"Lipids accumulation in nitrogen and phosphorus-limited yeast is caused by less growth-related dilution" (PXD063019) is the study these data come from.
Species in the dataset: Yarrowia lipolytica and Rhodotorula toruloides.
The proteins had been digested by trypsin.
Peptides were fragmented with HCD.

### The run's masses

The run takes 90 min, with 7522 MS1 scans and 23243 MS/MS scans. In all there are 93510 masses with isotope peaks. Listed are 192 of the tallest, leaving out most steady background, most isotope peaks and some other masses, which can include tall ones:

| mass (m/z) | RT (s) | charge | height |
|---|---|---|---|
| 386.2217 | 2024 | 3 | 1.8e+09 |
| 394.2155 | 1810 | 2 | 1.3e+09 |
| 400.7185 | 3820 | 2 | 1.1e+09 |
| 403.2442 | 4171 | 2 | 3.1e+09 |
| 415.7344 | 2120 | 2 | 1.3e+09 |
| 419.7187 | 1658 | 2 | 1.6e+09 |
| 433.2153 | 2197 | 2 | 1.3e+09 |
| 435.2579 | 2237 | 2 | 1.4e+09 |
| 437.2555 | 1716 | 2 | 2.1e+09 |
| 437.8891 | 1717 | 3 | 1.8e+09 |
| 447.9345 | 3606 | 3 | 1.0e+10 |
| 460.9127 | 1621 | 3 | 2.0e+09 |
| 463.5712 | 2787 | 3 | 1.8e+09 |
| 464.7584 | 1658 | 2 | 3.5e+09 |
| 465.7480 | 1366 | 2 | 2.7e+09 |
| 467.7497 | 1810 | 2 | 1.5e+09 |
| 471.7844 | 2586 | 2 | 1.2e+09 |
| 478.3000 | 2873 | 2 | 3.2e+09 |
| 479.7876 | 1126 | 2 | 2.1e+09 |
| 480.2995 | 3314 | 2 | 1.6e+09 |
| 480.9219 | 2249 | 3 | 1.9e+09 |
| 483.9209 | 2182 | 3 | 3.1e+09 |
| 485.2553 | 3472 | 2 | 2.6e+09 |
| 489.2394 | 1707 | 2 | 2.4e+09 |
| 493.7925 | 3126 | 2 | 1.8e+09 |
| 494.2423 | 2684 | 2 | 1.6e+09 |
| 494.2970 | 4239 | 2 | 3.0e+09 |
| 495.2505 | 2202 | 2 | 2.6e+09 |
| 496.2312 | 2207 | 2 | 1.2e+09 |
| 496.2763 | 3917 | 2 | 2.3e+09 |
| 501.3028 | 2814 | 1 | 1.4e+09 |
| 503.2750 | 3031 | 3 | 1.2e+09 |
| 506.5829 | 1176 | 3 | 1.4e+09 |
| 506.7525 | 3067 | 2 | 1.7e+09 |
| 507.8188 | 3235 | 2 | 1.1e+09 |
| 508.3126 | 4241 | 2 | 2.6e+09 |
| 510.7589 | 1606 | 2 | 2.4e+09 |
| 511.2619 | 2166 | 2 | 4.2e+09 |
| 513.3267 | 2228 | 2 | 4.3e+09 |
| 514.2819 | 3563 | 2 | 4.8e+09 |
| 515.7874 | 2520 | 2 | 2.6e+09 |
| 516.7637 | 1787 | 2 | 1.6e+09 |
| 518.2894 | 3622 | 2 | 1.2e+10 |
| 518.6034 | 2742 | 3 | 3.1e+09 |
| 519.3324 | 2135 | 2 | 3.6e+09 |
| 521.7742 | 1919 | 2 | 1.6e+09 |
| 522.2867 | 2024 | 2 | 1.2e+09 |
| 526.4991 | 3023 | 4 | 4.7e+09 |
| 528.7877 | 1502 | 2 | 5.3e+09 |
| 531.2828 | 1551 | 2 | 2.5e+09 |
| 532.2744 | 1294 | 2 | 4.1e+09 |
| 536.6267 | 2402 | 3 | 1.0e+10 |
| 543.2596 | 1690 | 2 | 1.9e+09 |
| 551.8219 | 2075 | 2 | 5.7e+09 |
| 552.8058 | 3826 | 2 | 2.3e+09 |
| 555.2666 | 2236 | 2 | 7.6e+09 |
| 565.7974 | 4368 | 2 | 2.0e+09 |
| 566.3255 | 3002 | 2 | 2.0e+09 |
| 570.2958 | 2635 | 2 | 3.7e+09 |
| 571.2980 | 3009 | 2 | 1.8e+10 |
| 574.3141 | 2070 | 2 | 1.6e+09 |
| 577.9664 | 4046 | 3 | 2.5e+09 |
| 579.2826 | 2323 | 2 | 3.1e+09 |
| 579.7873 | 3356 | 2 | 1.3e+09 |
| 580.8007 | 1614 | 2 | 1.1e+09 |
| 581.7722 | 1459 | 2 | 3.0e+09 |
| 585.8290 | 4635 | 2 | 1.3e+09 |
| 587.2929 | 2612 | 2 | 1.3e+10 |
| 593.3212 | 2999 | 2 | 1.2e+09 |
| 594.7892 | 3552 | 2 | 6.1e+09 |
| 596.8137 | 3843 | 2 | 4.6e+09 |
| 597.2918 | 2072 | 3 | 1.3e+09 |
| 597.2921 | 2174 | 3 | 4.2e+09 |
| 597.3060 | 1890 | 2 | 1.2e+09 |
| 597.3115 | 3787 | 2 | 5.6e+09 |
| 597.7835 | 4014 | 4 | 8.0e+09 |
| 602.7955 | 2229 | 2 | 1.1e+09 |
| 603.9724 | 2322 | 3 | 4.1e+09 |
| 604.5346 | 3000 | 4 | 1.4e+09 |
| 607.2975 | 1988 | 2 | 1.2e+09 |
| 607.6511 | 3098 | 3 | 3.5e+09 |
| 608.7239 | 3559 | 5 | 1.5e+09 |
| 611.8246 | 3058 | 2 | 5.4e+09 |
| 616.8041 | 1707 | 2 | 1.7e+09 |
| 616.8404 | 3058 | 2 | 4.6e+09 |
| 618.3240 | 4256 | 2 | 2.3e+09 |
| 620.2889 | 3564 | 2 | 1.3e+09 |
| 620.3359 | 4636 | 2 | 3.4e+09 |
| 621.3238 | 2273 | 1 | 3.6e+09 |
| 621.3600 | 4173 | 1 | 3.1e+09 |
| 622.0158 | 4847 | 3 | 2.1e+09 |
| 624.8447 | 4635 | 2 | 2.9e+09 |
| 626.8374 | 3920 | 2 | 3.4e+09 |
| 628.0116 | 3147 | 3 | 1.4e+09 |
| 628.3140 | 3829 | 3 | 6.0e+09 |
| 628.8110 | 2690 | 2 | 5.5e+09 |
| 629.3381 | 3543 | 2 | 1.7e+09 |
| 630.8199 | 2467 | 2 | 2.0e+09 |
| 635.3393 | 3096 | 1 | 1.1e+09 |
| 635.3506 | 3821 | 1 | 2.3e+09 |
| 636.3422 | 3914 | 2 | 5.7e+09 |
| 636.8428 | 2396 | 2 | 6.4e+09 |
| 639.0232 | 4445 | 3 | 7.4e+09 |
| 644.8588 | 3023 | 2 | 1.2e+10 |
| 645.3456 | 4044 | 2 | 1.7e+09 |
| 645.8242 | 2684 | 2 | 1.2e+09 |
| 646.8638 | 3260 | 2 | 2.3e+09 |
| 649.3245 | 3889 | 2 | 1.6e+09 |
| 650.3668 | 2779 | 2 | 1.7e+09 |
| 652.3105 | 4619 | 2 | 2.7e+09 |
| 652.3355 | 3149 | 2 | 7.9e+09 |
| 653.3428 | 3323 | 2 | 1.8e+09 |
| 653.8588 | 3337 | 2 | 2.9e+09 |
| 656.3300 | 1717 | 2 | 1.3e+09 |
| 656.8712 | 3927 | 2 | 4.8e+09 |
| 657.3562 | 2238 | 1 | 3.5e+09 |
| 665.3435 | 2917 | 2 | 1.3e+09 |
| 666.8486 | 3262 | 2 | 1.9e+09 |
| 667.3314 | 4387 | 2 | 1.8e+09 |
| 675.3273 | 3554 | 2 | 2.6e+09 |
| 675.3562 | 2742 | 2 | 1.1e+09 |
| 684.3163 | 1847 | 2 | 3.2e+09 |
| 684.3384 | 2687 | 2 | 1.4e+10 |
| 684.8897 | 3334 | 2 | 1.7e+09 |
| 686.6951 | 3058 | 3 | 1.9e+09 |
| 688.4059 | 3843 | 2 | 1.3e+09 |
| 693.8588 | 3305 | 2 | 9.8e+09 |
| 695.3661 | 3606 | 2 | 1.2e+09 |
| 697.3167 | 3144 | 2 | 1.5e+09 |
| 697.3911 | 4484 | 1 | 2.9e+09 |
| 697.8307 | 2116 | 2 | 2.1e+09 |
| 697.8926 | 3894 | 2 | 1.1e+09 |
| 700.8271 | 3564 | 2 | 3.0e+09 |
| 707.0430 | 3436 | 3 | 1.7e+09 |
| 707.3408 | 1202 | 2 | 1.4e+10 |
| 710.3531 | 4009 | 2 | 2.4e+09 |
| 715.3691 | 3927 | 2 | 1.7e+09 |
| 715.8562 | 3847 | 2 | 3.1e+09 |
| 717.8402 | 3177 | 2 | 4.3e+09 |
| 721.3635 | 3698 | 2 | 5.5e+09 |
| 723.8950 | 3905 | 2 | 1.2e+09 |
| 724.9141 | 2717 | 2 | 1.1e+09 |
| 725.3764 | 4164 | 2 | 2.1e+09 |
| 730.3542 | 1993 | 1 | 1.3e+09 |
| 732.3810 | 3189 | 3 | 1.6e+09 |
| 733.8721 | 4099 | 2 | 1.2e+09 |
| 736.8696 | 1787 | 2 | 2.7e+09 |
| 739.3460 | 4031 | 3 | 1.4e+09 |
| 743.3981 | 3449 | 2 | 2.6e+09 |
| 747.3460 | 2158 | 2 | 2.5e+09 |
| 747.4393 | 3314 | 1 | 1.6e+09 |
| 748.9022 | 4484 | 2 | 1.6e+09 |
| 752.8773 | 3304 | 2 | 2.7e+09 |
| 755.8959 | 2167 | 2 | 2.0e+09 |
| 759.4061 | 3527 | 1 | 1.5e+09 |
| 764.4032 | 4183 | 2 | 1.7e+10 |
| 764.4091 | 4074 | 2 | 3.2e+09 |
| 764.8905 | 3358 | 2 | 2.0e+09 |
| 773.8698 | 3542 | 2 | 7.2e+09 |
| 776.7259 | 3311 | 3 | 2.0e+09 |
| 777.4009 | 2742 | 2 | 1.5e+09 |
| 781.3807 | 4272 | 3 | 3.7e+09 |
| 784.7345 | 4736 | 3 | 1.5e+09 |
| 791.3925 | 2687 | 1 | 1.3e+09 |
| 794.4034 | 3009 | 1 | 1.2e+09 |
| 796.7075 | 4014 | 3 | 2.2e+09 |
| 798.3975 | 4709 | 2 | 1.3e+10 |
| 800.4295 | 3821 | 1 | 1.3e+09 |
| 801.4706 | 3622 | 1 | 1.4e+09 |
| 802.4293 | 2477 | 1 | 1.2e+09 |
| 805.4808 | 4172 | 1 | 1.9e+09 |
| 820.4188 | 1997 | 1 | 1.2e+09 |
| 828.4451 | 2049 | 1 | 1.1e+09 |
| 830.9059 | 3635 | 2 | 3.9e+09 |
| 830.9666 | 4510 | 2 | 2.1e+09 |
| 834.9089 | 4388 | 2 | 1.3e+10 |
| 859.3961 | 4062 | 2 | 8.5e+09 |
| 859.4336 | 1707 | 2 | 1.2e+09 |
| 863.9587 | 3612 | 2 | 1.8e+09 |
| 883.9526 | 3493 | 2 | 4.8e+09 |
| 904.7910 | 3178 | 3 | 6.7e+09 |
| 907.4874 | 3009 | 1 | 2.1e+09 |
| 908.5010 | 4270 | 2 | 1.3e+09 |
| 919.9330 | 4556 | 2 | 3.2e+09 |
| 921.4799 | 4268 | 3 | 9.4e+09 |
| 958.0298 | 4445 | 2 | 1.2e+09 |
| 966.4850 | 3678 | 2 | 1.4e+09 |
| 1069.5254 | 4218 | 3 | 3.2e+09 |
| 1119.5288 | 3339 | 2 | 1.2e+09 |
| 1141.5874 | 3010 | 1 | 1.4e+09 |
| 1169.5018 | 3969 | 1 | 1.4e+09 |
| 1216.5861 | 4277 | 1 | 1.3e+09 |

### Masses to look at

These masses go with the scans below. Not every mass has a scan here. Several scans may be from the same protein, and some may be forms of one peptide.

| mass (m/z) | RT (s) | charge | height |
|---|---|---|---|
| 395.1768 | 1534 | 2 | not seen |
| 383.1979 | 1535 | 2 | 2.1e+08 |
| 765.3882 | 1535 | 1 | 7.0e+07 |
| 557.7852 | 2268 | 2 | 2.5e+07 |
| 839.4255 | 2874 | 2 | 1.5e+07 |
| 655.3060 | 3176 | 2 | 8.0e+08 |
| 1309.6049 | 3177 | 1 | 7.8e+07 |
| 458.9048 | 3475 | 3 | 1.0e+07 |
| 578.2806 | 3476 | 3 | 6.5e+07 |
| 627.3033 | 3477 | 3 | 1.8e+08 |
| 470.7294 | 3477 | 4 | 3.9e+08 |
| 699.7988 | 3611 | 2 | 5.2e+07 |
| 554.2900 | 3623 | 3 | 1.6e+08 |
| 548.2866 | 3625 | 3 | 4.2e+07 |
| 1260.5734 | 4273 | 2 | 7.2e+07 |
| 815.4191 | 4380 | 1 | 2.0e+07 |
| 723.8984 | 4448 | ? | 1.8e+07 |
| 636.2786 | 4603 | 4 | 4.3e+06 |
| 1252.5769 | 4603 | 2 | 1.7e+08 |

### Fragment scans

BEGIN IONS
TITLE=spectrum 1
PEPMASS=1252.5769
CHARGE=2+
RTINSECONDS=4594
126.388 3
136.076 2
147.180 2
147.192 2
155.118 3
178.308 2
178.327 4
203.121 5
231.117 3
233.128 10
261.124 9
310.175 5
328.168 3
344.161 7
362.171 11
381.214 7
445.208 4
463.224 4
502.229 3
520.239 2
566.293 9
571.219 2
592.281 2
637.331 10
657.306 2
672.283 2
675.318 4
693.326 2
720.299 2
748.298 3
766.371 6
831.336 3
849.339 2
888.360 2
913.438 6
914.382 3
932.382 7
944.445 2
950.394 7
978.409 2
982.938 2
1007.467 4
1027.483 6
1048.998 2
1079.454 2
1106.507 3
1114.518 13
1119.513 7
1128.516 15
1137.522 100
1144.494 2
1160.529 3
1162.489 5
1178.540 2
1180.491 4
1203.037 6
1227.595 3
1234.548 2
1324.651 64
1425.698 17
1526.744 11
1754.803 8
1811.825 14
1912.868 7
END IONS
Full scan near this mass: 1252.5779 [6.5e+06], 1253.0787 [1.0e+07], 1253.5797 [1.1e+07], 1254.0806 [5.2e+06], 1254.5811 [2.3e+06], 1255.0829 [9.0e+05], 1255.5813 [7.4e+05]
Interpretation: VMPYTTGC[Nethylmaleimide]TTPLSNFEAGQAYK
Estimated confidence: almost certain
Source protein: Isoleucine--tRNA ligase, cytoplasmic (AAT19DRAFT_13446, A0A2T0AEL0)
Ion assignments:
Y immonium: 136.076
a2: 203.121
b2: 231.117
internal-PY-28: 233.128
internal-PY: 261.124
y2: 310.175
b3: 328.168
internal-PYT-18: 344.161
internal-PYT: 362.171
y3: 381.214
internal-PYTTG: 520.239
y5: 566.293
b5: 592.281
y6: 637.331
b6-18: 675.318
b6: 693.326
internal-PYTTGC[Nethylmaleimide]: 748.298
y7: 766.371
y8: 913.438
b8: 978.409
y18^2: 1007.467
y9: 1027.483
b9: 1079.454
y10: 1114.518
y20-18^2: 1128.516
y20^2: 1137.522
b10-18: 1162.489
b10: 1180.491
y21^2: 1203.037
y11: 1227.595
y12: 1324.651
y13: 1425.698
y14: 1526.744
y15: 1754.803
y16: 1811.825
y17: 1912.868

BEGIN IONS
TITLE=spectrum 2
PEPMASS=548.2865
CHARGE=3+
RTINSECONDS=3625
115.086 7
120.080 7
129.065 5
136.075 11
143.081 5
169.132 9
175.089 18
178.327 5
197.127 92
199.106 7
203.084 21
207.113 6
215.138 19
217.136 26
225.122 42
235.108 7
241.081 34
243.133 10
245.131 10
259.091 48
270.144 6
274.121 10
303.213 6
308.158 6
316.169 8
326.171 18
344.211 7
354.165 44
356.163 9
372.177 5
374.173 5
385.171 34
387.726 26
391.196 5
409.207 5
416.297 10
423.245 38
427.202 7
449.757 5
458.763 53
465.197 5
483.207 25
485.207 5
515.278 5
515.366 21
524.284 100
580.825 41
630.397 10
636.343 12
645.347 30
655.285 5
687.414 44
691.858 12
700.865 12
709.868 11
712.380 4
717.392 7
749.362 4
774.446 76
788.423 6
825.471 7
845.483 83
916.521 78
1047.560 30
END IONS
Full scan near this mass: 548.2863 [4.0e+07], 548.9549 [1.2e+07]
Interpretation: ELEE[Dehydrated]IMAASGDVIRK
Estimated confidence: more likely than not
Lower-ranked matches: ELE[Dehydrated]EIMAASGDVIRK, less likely
Positional isomers that this scan does not fully resolve.
Source protein: Isoleucine--tRNA ligase, cytoplasmic (AAT19DRAFT_13446, A0A2T0AEL0)
Ion assignments (first sequence):
internal-AA-28: 115.086
internal-AA: 143.081
internal-MA-28: 175.089
internal-MA: 203.084
a2: 215.138
internal-IM-28: 217.136
b2-18: 225.122
internal-EE[Dehydrated]: 241.081
b2: 243.133
internal-IM: 245.131
internal-MAA: 274.121
y2: 303.213
internal-IMA: 316.169
y6^2: 344.211
b3-18: 354.165
internal-E[Dehydrated]IM: 356.163
b3: 372.177
y7^2: 387.726
y3: 416.297
y8^2: 423.245
internal-E[Dehydrated]IMA: 427.202
y9-18^2: 449.757
y9^2: 458.763
b4-18: 465.197
b4: 483.207
internal-EE[Dehydrated]IM: 485.207
y10-18^2: 515.278
y4: 515.366
y10^2: 524.284
y11^2: 580.825
y5: 630.397
y12^2: 636.343
y6: 687.414
y13-18^2: 691.858
y13^2: 700.865
y7: 774.446
y8: 845.483
y9: 916.521
y10: 1047.560

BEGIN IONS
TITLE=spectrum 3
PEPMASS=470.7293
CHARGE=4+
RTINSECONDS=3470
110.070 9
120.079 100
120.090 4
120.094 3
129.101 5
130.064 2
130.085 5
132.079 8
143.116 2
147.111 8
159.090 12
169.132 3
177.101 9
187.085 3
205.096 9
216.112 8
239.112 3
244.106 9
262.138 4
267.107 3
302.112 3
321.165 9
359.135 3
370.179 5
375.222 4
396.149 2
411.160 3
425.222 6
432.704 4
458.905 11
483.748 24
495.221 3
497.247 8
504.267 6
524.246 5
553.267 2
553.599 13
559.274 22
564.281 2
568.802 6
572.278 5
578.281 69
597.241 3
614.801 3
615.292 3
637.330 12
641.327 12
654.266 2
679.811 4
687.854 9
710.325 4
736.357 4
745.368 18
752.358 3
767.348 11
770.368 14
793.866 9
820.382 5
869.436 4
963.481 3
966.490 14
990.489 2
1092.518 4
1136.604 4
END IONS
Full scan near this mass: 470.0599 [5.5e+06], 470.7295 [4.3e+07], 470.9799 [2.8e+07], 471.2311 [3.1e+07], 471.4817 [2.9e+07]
Interpretation: FGWDTHGLPVEHEIDK
Estimated confidence: almost certain
Source protein: Isoleucine--tRNA ligase, cytoplasmic (AAT19DRAFT_13446, A0A2T0AEL0)
Ion assignments:
H immonium: 110.070
F immonium: 120.079
y1-18: 129.101
y1-17: 130.085
y1: 147.111
W immonium: 159.090
a2: 177.101
b2-18: 187.085
b2: 205.096
internal-GW-28: 216.112
internal-TH: 239.112
internal-GW: 244.106
y2: 262.138
internal-EH: 267.107
internal-WD: 302.112
y5^2: 321.165
internal-GWD: 359.135
y3: 375.222
internal-EHE: 396.149
internal-DTHG: 411.160
y11^3: 425.222
y12^3: 458.905
y8^2: 483.748
internal-VEHE: 495.221
y13^3: 497.247
y4: 504.267
y14^3: 559.274
y10^2: 568.802
y15^3: 578.281
y11^2: 637.330
y5: 641.327
b12-18^2: 679.811
y12^2: 687.854
y13-18^2: 736.357
y13^2: 745.368
y6-18: 752.358
y6: 770.368
y7: 869.436
y8: 966.490
b10-18: 1092.518
y10: 1136.604

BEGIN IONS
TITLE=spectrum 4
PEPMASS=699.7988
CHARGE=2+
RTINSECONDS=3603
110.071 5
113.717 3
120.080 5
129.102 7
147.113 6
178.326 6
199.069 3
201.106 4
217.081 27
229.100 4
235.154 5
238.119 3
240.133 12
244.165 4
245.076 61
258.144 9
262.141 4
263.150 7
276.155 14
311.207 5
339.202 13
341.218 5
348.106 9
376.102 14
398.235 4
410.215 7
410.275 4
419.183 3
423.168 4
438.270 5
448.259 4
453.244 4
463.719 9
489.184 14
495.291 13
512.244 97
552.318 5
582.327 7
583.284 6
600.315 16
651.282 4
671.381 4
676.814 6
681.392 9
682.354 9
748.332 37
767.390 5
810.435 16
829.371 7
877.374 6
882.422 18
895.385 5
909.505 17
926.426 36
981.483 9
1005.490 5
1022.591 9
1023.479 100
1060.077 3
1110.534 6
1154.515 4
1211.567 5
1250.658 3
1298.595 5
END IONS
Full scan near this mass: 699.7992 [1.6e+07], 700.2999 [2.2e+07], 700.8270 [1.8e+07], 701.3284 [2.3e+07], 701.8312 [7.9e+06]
Interpretation: DEMPPC[Nethylmaleimide]PIDEK
Estimated confidence: highly likely
Source protein: Isoleucine--tRNA ligase, cytoplasmic (AAT19DRAFT_13446, A0A2T0AEL0)
Ion assignments:
y1-18: 129.102
y1: 147.113
internal-MP-28: 201.106
a2: 217.081
internal-MP: 229.100
b2: 245.076
y2-18: 258.144
y2: 276.155
internal-PPC[Nethylmaleimide]: 423.168
y7^2: 463.719
y8^2: 512.244
internal-PC[Nethylmaleimide]PID: 651.282
internal-PPC[Nethylmaleimide]PID: 748.332
y6: 829.371
y7: 926.426
y8: 1023.479
y9: 1154.515

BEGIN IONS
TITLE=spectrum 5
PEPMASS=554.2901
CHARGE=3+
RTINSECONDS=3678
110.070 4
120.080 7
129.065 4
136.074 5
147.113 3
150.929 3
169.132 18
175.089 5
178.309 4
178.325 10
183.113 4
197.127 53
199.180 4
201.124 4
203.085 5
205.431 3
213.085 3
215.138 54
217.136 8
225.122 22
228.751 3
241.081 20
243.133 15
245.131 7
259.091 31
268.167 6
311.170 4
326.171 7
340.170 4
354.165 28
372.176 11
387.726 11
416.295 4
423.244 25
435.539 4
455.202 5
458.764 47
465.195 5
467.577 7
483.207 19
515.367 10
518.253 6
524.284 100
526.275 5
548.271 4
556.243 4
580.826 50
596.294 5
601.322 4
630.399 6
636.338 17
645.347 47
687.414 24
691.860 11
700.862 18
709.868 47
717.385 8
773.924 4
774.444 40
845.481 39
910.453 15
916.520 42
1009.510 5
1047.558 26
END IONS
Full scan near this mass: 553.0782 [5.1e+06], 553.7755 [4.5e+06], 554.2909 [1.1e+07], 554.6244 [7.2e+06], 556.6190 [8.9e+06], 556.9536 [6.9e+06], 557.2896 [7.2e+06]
Interpretation: ELEEIMAASGDVIRK
Estimated confidence: almost certain
Source protein: Isoleucine--tRNA ligase, cytoplasmic (AAT19DRAFT_13446, A0A2T0AEL0)
Ion assignments:
y1: 147.113
internal-MA-28: 175.089
internal-MA: 203.085
a2: 215.138
internal-IM-28: 217.136
b2-18: 225.122
internal-EE-18: 241.081
b2: 243.133
internal-IM: 245.131
internal-EE: 259.091
b3-18: 354.165
b3: 372.176
y7^2: 387.726
y3: 416.295
y8^2: 423.244
y9^2: 458.764
b4-18: 483.207
y4: 515.367
y10^2: 524.284
y11^2: 580.826
b5-18: 596.294
y12-18^2: 636.338
y12^2: 645.347
y6: 687.414
y13-18^2: 700.862
y13^2: 709.868
y7: 774.444
y8: 845.481
y9: 916.520
y10: 1047.558

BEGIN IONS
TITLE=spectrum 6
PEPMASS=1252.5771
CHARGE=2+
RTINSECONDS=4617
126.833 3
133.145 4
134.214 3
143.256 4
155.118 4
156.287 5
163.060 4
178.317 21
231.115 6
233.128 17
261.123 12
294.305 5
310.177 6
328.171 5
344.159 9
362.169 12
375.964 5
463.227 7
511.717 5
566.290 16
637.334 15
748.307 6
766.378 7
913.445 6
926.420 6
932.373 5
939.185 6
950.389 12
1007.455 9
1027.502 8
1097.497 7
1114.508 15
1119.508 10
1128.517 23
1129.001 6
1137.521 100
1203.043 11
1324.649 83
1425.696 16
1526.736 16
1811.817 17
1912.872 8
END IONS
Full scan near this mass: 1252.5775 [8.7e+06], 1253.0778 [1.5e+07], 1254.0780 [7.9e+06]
The same precursor as scan 1 and at about the same time. The peaks in common include scan 1's y12, y13, y14, y16, y17, y18^2, y20^2 and y21^2.
Interpretation: VMPYTTGC[Nethylmaleimide]TTPLSNFEAGQAYK
Estimated confidence: almost certain
Source protein: Isoleucine--tRNA ligase, cytoplasmic (AAT19DRAFT_13446, A0A2T0AEL0)
Ion assignments:
b2: 231.115
internal-PY-28: 233.128
internal-PY: 261.123
y2: 310.177
b3: 328.171
internal-PYT-18: 344.159
internal-PYT: 362.169
y5: 566.290
y6: 637.334
y7: 766.378
y8: 913.445
y18^2: 1007.455
y9: 1027.502
y10-17: 1097.497
y10: 1114.508
y20-18^2: 1128.517
y20-17^2: 1129.001
y20^2: 1137.521
y21^2: 1203.043
y12: 1324.649
y13: 1425.696
y14: 1526.736
y16: 1811.817
y17: 1912.872

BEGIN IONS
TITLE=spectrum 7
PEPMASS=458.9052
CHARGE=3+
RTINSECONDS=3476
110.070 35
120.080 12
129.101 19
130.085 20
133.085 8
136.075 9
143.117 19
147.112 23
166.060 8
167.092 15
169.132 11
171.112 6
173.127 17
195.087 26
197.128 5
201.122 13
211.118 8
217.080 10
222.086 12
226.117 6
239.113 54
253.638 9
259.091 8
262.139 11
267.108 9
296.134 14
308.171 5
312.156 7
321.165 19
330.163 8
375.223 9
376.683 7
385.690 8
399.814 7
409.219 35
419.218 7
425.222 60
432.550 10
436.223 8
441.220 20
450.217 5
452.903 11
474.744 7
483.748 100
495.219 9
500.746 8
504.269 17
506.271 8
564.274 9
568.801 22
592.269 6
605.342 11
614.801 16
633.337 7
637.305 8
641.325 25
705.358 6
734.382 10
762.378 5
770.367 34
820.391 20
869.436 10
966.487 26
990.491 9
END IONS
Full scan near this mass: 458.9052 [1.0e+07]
Relative to scan 3, the neutral mass is about 505.19 Da lighter. Shared peaks include scan 3's y5, y5^2, y6, y7, y8, y8^2, y10^2 and y11^3.
Interpretation: THGLPVEHEIDK
Estimated confidence: almost certain
Source protein: Isoleucine--tRNA ligase, cytoplasmic (AAT19DRAFT_13446, A0A2T0AEL0)
Ion assignments:
H immonium: 110.070
y1-18: 129.101
y1-17: 130.085
internal-GL-28: 143.117
y1: 147.112
internal-HG-28: 167.092
internal-PV-28: 169.132
internal-GL: 171.112
internal-HG: 195.087
internal-PV: 197.128
a2: 211.118
b2: 239.113
b5^2: 253.638
y2: 262.139
internal-EH: 267.108
b3: 296.134
internal-HGL: 308.171
y5^2: 321.165
y3: 375.223
y6-18^2: 376.683
y6^2: 385.690
b4: 409.219
y11^3: 425.222
b8^2: 436.223
prec-18^3: 452.903
y8-18^2: 474.744
y8^2: 483.748
internal-VEHE: 495.219
b9^2: 500.746
y4: 504.269
b5: 506.271
y10^2: 568.801
internal-PVEHE: 592.269
b6: 605.342
b11^2: 614.801
y5: 641.325
internal-PVEHEI: 705.358
b7: 734.382
y6: 770.367
y7: 869.436
y8: 966.487

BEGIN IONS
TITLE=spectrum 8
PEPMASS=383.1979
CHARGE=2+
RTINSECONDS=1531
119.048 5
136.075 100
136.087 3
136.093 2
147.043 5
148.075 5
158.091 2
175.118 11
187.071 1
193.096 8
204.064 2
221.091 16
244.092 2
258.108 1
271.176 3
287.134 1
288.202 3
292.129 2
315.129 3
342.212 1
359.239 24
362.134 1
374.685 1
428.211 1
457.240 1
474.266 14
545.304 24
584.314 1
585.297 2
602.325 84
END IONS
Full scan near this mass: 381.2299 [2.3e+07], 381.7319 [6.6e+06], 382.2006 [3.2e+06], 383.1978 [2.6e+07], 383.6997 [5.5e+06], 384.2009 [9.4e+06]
Interpretation: YGADALR
Estimated confidence: almost certain
Source protein: Isoleucine--tRNA ligase, cytoplasmic (AAT19DRAFT_13446, A0A2T0AEL0)
Ion assignments:
Y immonium: 136.075
y1-17: 158.091
y1: 175.118
internal-AD: 187.071
a2: 193.096
b2: 221.091
internal-GAD: 244.092
internal-ADA: 258.108
y2-17: 271.176
y2: 288.202
b3: 292.129
internal-GADA: 315.129
y3-17: 342.212
y3: 359.239
prec-17^2: 374.685
y4-17: 457.240
y4: 474.266
y5: 545.304
y6-18: 584.314
y6-17: 585.297
y6: 602.325

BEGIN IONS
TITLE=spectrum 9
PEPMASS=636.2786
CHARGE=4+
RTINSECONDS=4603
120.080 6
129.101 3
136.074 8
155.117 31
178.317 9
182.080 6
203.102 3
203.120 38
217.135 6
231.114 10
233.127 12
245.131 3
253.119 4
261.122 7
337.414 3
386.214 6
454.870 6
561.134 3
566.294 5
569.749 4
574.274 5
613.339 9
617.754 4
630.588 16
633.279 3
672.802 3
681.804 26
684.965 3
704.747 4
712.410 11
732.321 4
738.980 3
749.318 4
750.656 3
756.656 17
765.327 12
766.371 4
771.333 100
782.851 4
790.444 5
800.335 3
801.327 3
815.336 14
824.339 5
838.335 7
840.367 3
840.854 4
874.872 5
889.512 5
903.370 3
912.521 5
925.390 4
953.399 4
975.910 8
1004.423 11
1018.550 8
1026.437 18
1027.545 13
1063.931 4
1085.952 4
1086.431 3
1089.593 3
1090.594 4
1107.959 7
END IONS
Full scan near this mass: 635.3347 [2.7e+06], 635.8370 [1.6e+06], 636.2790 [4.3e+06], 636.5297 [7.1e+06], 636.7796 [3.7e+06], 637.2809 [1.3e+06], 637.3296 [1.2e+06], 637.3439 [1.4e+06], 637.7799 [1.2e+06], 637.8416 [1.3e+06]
Interpretation: VMPYTTGC[Nethylmaleimide]TTPLSNFEAGQAYK with a calcium ion in place of two protons (+37.947 Da); the site is not settled
Estimated confidence: about even
Source protein: Isoleucine--tRNA ligase, cytoplasmic (AAT19DRAFT_13446, A0A2T0AEL0), if the peptide is right
Ion assignments:
F immonium: 120.080
y1-18: 129.101
Y immonium: 136.074
a2: 203.120
b2: 231.114
y5: 566.294
b5-18: 574.274
y11^2: 633.279
y12-18^2: 672.802
y12^2: 681.804
y13^2: 732.321
y14^2: 782.851
y16^2: 925.390
y17^2: 975.910
y18^2: 1026.437
y19^2: 1107.959

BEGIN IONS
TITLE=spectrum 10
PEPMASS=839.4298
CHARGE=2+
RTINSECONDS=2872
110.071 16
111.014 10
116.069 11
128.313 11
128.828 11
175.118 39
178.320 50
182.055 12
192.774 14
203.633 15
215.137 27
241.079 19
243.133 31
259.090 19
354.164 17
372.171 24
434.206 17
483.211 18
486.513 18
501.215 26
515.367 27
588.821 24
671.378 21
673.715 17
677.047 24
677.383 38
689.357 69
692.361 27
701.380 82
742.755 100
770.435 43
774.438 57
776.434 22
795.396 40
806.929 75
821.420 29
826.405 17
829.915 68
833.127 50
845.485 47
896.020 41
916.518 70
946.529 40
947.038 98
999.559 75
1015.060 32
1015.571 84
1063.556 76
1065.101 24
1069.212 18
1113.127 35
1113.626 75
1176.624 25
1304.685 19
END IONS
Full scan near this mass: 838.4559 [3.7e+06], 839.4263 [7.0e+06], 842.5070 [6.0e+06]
Interpretation: ELEEIM[Oxidation]AASGDVIRK picked at isotope +1
Estimated confidence: almost certain
Source protein: Isoleucine--tRNA ligase, cytoplasmic (AAT19DRAFT_13446, A0A2T0AEL0)
Ion assignments:
a2: 215.137
b2: 243.133
b3-18: 354.164
b3: 372.171
b4-18: 483.211
b4: 501.215
y4: 515.367
y11^2: 588.821
y7: 774.438
prec-64^2: 806.929
prec-18^2: 829.915
y8: 845.485
y9: 916.518
y10-64: 999.559
y10: 1063.556
y11: 1176.624

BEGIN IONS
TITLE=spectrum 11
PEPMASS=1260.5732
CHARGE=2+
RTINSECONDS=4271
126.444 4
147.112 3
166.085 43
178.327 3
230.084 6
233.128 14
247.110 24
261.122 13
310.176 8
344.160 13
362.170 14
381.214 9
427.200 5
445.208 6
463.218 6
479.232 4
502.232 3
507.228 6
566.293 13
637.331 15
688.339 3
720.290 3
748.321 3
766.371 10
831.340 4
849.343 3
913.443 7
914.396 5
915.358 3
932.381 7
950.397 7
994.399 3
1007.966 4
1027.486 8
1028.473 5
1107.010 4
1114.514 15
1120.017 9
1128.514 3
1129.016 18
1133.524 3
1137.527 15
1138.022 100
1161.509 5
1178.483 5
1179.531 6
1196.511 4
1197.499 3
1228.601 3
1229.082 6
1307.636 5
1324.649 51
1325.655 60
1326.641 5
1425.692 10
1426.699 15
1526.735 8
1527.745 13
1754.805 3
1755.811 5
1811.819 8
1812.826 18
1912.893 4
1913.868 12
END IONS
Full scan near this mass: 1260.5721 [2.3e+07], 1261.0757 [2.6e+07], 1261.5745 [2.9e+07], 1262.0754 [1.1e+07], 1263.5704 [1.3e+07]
Against scan 6, the neutral mass is about 15.99 Da heavier. The peaks in common include scan 6's y9, y10, y12, y13, y14, y16, y17 and y20^2. Moved by the same mass: that scan's b2 to 247.110, b3 to 344.160.
Interpretation: VM[Oxidation]PYTTGC[Nethylmaleimide]TTPLSNFEAGQAYK
Estimated confidence: almost certain
Source protein: Isoleucine--tRNA ligase, cytoplasmic (AAT19DRAFT_13446, A0A2T0AEL0)
Ion assignments:
y1: 147.112
b2: 247.110
y2: 310.176
b3: 344.160
internal-PYT: 362.170
y3: 381.214
internal-PYTT: 463.218
a4: 479.232
b4: 507.228
y5: 566.293
y6: 637.331
b7-18: 748.321
y7: 766.371
y8: 913.443
b8: 994.399
y9: 1027.486
y10: 1114.514
y20-18^2: 1128.514
y20-17^2: 1129.016
y20^2: 1137.527
b10-18: 1178.483
b10: 1196.511
y12-17: 1307.636
y12: 1324.649
y12 isotope: 1325.655
y13: 1425.692
y13 isotope: 1426.699
y14: 1526.735
y14 isotope: 1527.745
b15: 1754.805
b15 isotope: 1755.811
y16: 1811.819
y16 isotope: 1812.826
y17: 1912.893

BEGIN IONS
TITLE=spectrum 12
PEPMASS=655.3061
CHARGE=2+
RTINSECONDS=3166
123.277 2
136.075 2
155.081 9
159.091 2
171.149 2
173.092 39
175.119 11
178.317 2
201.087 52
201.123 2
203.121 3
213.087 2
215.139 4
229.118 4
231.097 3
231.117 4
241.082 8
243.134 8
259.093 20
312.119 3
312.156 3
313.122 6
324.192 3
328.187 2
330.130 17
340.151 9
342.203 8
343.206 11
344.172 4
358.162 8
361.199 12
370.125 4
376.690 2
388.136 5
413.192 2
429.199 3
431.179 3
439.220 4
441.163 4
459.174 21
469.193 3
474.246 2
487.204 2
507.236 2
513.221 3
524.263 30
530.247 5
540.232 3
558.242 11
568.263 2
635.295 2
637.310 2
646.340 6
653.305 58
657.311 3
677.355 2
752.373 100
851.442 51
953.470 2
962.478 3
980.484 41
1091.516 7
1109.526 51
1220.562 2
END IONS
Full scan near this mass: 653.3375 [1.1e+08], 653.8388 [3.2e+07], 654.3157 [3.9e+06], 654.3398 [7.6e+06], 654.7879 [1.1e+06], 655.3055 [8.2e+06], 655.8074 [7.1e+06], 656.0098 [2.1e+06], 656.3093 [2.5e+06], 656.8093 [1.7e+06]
Interpretation: AEEEVVEYWR
Estimated confidence: almost certain
Source protein: Isoleucine--tRNA ligase, cytoplasmic (AAT19DRAFT_13446, A0A2T0AEL0)
Ion assignments:
Y immonium: 136.075
W immonium: 159.091
a2: 173.092
y1: 175.119
b2: 201.087
internal-EV-28: 201.123
internal-EV: 229.118
internal-EE-28: 231.097
internal-EE-18: 241.082
internal-EE: 259.093
b3-18: 312.119
internal-EVV: 328.187
b3: 330.130
internal-EEV-18: 340.151
y2-17: 344.172
internal-EEV: 358.162
y2: 361.199
internal-EEE-18: 370.125
y5^2: 376.690
internal-EEE: 388.136
a4: 431.179
b4-18: 441.163
b4: 459.174
internal-EEEV: 487.204
y3-17: 507.236
y3: 524.263
a5: 530.247
b5-18: 540.232
b5: 558.242
y4-18: 635.295
y4: 653.305
b6: 657.311
y5: 752.373
y6: 851.442
y7-18: 962.478
y7: 980.484
y8-18: 1091.516
y8: 1109.526
y9-18: 1220.562

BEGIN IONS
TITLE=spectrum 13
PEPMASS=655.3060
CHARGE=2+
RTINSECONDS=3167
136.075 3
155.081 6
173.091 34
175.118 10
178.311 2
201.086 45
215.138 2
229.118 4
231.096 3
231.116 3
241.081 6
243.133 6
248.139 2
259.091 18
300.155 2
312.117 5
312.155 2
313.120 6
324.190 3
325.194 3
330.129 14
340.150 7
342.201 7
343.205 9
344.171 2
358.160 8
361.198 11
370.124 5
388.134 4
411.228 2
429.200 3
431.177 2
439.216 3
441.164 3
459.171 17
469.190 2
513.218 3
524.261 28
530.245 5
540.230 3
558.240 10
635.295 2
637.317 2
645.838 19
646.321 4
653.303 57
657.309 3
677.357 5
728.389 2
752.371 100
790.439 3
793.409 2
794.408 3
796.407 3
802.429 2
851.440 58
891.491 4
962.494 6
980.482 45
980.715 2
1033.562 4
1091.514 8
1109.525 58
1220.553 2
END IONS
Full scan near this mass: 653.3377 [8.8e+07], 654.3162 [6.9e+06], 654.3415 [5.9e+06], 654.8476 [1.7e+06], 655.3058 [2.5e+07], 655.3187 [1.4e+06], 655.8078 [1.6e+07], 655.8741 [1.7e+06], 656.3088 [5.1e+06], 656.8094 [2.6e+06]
The same precursor as scan 12 and at about the same time. The peaks in common include scan 12's y1, y2, y3, y4, y5, y6, y7 and y8.
Interpretation: AEEEVVEYWR
Estimated confidence: almost certain
Source protein: Isoleucine--tRNA ligase, cytoplasmic (AAT19DRAFT_13446, A0A2T0AEL0)
Ion assignments:
Y immonium: 136.075
a2: 173.091
y1: 175.118
b2: 201.086
internal-EV: 229.118
internal-EE-28: 231.096
internal-EE-18: 241.081
internal-EE: 259.091
b3-18: 312.117
b3: 330.129
internal-EEV-18: 340.150
y2-17: 344.171
internal-EEV: 358.160
y2: 361.198
internal-EEE-18: 370.124
internal-EEE: 388.134
a4: 431.177
b4-18: 441.164
b4: 459.171
y3: 524.261
a5: 530.245
b5-18: 540.230
b5: 558.240
y4-18: 635.295
y4: 653.303
b6: 657.309
y5: 752.371
y6: 851.440
y7: 980.482
y8-18: 1091.514
y8: 1109.525
y9-18: 1220.553

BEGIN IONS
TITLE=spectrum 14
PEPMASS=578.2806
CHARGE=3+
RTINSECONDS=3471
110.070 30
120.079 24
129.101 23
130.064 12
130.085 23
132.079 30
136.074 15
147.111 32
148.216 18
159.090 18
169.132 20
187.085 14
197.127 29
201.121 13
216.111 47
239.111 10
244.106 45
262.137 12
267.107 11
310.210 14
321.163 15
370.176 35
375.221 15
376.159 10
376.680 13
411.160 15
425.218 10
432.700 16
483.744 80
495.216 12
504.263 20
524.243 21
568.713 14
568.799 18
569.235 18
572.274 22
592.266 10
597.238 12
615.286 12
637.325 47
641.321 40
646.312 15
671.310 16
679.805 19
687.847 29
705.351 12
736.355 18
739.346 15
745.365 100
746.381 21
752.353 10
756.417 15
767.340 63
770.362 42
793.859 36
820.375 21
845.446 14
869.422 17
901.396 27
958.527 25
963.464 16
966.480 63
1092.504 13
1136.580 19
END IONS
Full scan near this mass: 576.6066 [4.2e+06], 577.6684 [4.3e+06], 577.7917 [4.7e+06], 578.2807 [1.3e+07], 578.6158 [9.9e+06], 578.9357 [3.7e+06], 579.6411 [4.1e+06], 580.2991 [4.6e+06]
Compared with scan 3, this peptide measures about 147.07 Da lighter. The two peak together, so the shorter may have broken off the longer in the ion source. Shared peaks include scan 3's y7, y8, y8^2, y10, y10^2, y11^2, y12^2 and y13^2.
Interpretation: GWDTHGLPVEHEIDK
Estimated confidence: almost certain
Source protein: Isoleucine--tRNA ligase, cytoplasmic (AAT19DRAFT_13446, A0A2T0AEL0)
Ion assignments:
H immonium: 110.070
y1-18: 129.101
y1-17: 130.085
y1: 147.111
W immonium: 159.090
internal-PV-28: 169.132
internal-PV: 197.127
a2: 216.111
internal-TH: 239.111
b2: 244.106
y2: 262.137
internal-EH: 267.107
internal-LPV: 310.210
y5^2: 321.163
y3: 375.221
y6-18^2: 376.680
internal-DTHG: 411.160
b8^2: 432.700
y8^2: 483.744
internal-VEHE: 495.216
y4: 504.263
y10^2: 568.799
prec-18^3: 572.274
internal-PVEHE: 592.266
b5: 597.238
b11^2: 615.286
y11^2: 637.325
y5: 641.321
b12^2: 679.805
y12^2: 687.847
internal-PVEHEI: 705.351
b13^2: 736.355
a7: 739.346
y13^2: 745.365
y6-18: 752.353
b7: 767.340
y6: 770.362
b14^2: 793.859
y7: 869.422
b9: 963.464
y8: 966.480
b10: 1092.504
y10: 1136.580

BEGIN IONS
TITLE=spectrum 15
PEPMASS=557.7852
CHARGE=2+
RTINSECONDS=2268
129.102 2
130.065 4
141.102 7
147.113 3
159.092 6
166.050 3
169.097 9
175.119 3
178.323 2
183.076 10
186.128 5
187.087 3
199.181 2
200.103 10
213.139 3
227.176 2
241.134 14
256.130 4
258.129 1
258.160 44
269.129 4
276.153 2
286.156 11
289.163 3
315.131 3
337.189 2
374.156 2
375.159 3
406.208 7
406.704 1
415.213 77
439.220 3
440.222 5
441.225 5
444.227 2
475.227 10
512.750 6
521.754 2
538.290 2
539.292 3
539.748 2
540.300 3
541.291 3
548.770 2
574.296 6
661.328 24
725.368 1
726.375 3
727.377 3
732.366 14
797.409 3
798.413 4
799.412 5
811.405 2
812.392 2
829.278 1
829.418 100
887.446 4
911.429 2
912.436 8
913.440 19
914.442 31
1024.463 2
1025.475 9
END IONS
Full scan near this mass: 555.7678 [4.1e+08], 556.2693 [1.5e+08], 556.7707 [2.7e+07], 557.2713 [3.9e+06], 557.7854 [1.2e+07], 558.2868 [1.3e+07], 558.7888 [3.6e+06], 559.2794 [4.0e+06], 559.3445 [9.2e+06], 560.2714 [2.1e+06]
Interpretation: WVPASVGENR
Estimated confidence: almost certain
Source protein: Isoleucine--tRNA ligase, cytoplasmic (AAT19DRAFT_13446, A0A2T0AEL0)
Ion assignments:
internal-PA-28: 141.102
W immonium: 159.092
internal-PA: 169.097
y1: 175.119
internal-PAS: 256.130
a2: 258.160
b2: 286.156
y2: 289.163
y8-18^2: 406.208
y8^2: 415.213
y4: 475.227
y5: 574.296
y6: 661.328
y7: 732.366
y8-18: 811.405
y8-17: 812.392
y8: 829.418

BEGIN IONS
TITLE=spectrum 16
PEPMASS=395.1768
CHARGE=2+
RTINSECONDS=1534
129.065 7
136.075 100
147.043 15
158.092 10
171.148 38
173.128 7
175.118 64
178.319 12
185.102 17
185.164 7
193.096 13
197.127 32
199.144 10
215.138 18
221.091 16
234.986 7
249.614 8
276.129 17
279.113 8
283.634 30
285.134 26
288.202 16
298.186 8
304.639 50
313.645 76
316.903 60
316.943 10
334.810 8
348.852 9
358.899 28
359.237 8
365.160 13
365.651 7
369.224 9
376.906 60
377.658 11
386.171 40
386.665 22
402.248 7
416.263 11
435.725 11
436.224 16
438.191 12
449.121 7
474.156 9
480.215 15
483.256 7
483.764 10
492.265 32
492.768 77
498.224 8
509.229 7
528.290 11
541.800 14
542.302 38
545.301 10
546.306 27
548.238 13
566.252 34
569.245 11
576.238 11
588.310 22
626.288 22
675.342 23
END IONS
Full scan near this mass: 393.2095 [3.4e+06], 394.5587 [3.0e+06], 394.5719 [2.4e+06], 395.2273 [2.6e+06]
Against scan 8, the neutral mass is about 23.96 Da heavier. Recurring here: scan 8's b2, y1, y2 and y3. Moved by the same mass: that scan's y4 to 498.224, y6 to 626.288.
Interpretation: YGADALR with an aluminium ion in place of three protons (+23.958 Da); the site is not settled
Estimated confidence: highly likely
Source protein: Isoleucine--tRNA ligase, cytoplasmic (AAT19DRAFT_13446, A0A2T0AEL0)
Ion assignments:
Y immonium: 136.075
y1-17: 158.092
y1: 175.118
a2: 193.096
b2: 221.091
y4^2: 249.614
y5-18^2: 276.129
y5^2: 285.134
y2: 288.202
y6-18^2: 304.639
y6^2: 313.645
y3: 359.237
prec-18^2: 386.171
prec-17^2: 386.665
y4-18: 480.215
y4: 498.224
y6: 626.288

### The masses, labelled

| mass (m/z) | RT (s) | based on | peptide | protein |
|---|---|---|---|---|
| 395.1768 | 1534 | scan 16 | YGADALR with an aluminium ion in place of three protons (+23.958 Da); the site is not settled | Isoleucine--tRNA ligase, cytoplasmic (A0A2T0AEL0) |
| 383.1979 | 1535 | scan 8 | YGADALR | Isoleucine--tRNA ligase, cytoplasmic (A0A2T0AEL0) |
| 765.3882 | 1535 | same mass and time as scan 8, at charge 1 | YGADALR | Isoleucine--tRNA ligase, cytoplasmic (A0A2T0AEL0) |
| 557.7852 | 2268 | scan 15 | WVPASVGENR | Isoleucine--tRNA ligase, cytoplasmic (A0A2T0AEL0) |
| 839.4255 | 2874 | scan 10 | ELEEIM[Oxidation]AASGDVIRK picked at isotope +1 | Isoleucine--tRNA ligase, cytoplasmic (A0A2T0AEL0) |
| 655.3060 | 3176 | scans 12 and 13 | AEEEVVEYWR | Isoleucine--tRNA ligase, cytoplasmic (A0A2T0AEL0) |
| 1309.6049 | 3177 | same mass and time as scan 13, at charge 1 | AEEEVVEYWR | Isoleucine--tRNA ligase, cytoplasmic (A0A2T0AEL0) |
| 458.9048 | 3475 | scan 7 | THGLPVEHEIDK | Isoleucine--tRNA ligase, cytoplasmic (A0A2T0AEL0) |
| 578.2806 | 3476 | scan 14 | GWDTHGLPVEHEIDK | Isoleucine--tRNA ligase, cytoplasmic (A0A2T0AEL0) |
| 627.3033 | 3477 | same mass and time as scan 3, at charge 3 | FGWDTHGLPVEHEIDK | Isoleucine--tRNA ligase, cytoplasmic (A0A2T0AEL0) |
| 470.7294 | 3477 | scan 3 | FGWDTHGLPVEHEIDK | Isoleucine--tRNA ligase, cytoplasmic (A0A2T0AEL0) |
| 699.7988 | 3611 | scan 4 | DEMPPC[Nethylmaleimide]PIDEK | Isoleucine--tRNA ligase, cytoplasmic (A0A2T0AEL0) |
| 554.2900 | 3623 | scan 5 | ELEEIMAASGDVIRK | Isoleucine--tRNA ligase, cytoplasmic (A0A2T0AEL0) |
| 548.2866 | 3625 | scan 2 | ELEE[Dehydrated]IMAASGDVIRK (site uncertain) | Isoleucine--tRNA ligase, cytoplasmic (A0A2T0AEL0) |
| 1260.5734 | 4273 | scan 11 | VM[Oxidation]PYTTGC[Nethylmaleimide]TTPLSNFEAGQAYK | Isoleucine--tRNA ligase, cytoplasmic (A0A2T0AEL0) |
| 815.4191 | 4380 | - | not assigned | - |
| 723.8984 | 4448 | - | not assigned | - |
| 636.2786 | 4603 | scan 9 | VMPYTTGC[Nethylmaleimide]TTPLSNFEAGQAYK, carrying a calcium ion in place of two protons (+37.947 Da) at an undetermined site (only a guess) | Isoleucine--tRNA ligase, cytoplasmic (A0A2T0AEL0), if the peptide is right |
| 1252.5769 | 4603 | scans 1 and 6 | VMPYTTGC[Nethylmaleimide]TTPLSNFEAGQAYK | Isoleucine--tRNA ligase, cytoplasmic (A0A2T0AEL0) |

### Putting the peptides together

- Scans 1, 2, 3, 4, 5, 6, 7, 8, 10, 11, 12, 13, 14, 15 and 16: 9 peptides of Isoleucine--tRNA ligase, cytoplasmic (AAT19DRAFT_13446, A0A2T0AEL0). These scans cover residues 27-36, 98-113, 193-214, 366-376, 456-465, 657-663 and 1065-1079 of its 1117 residues. Scan 9 may belong here too.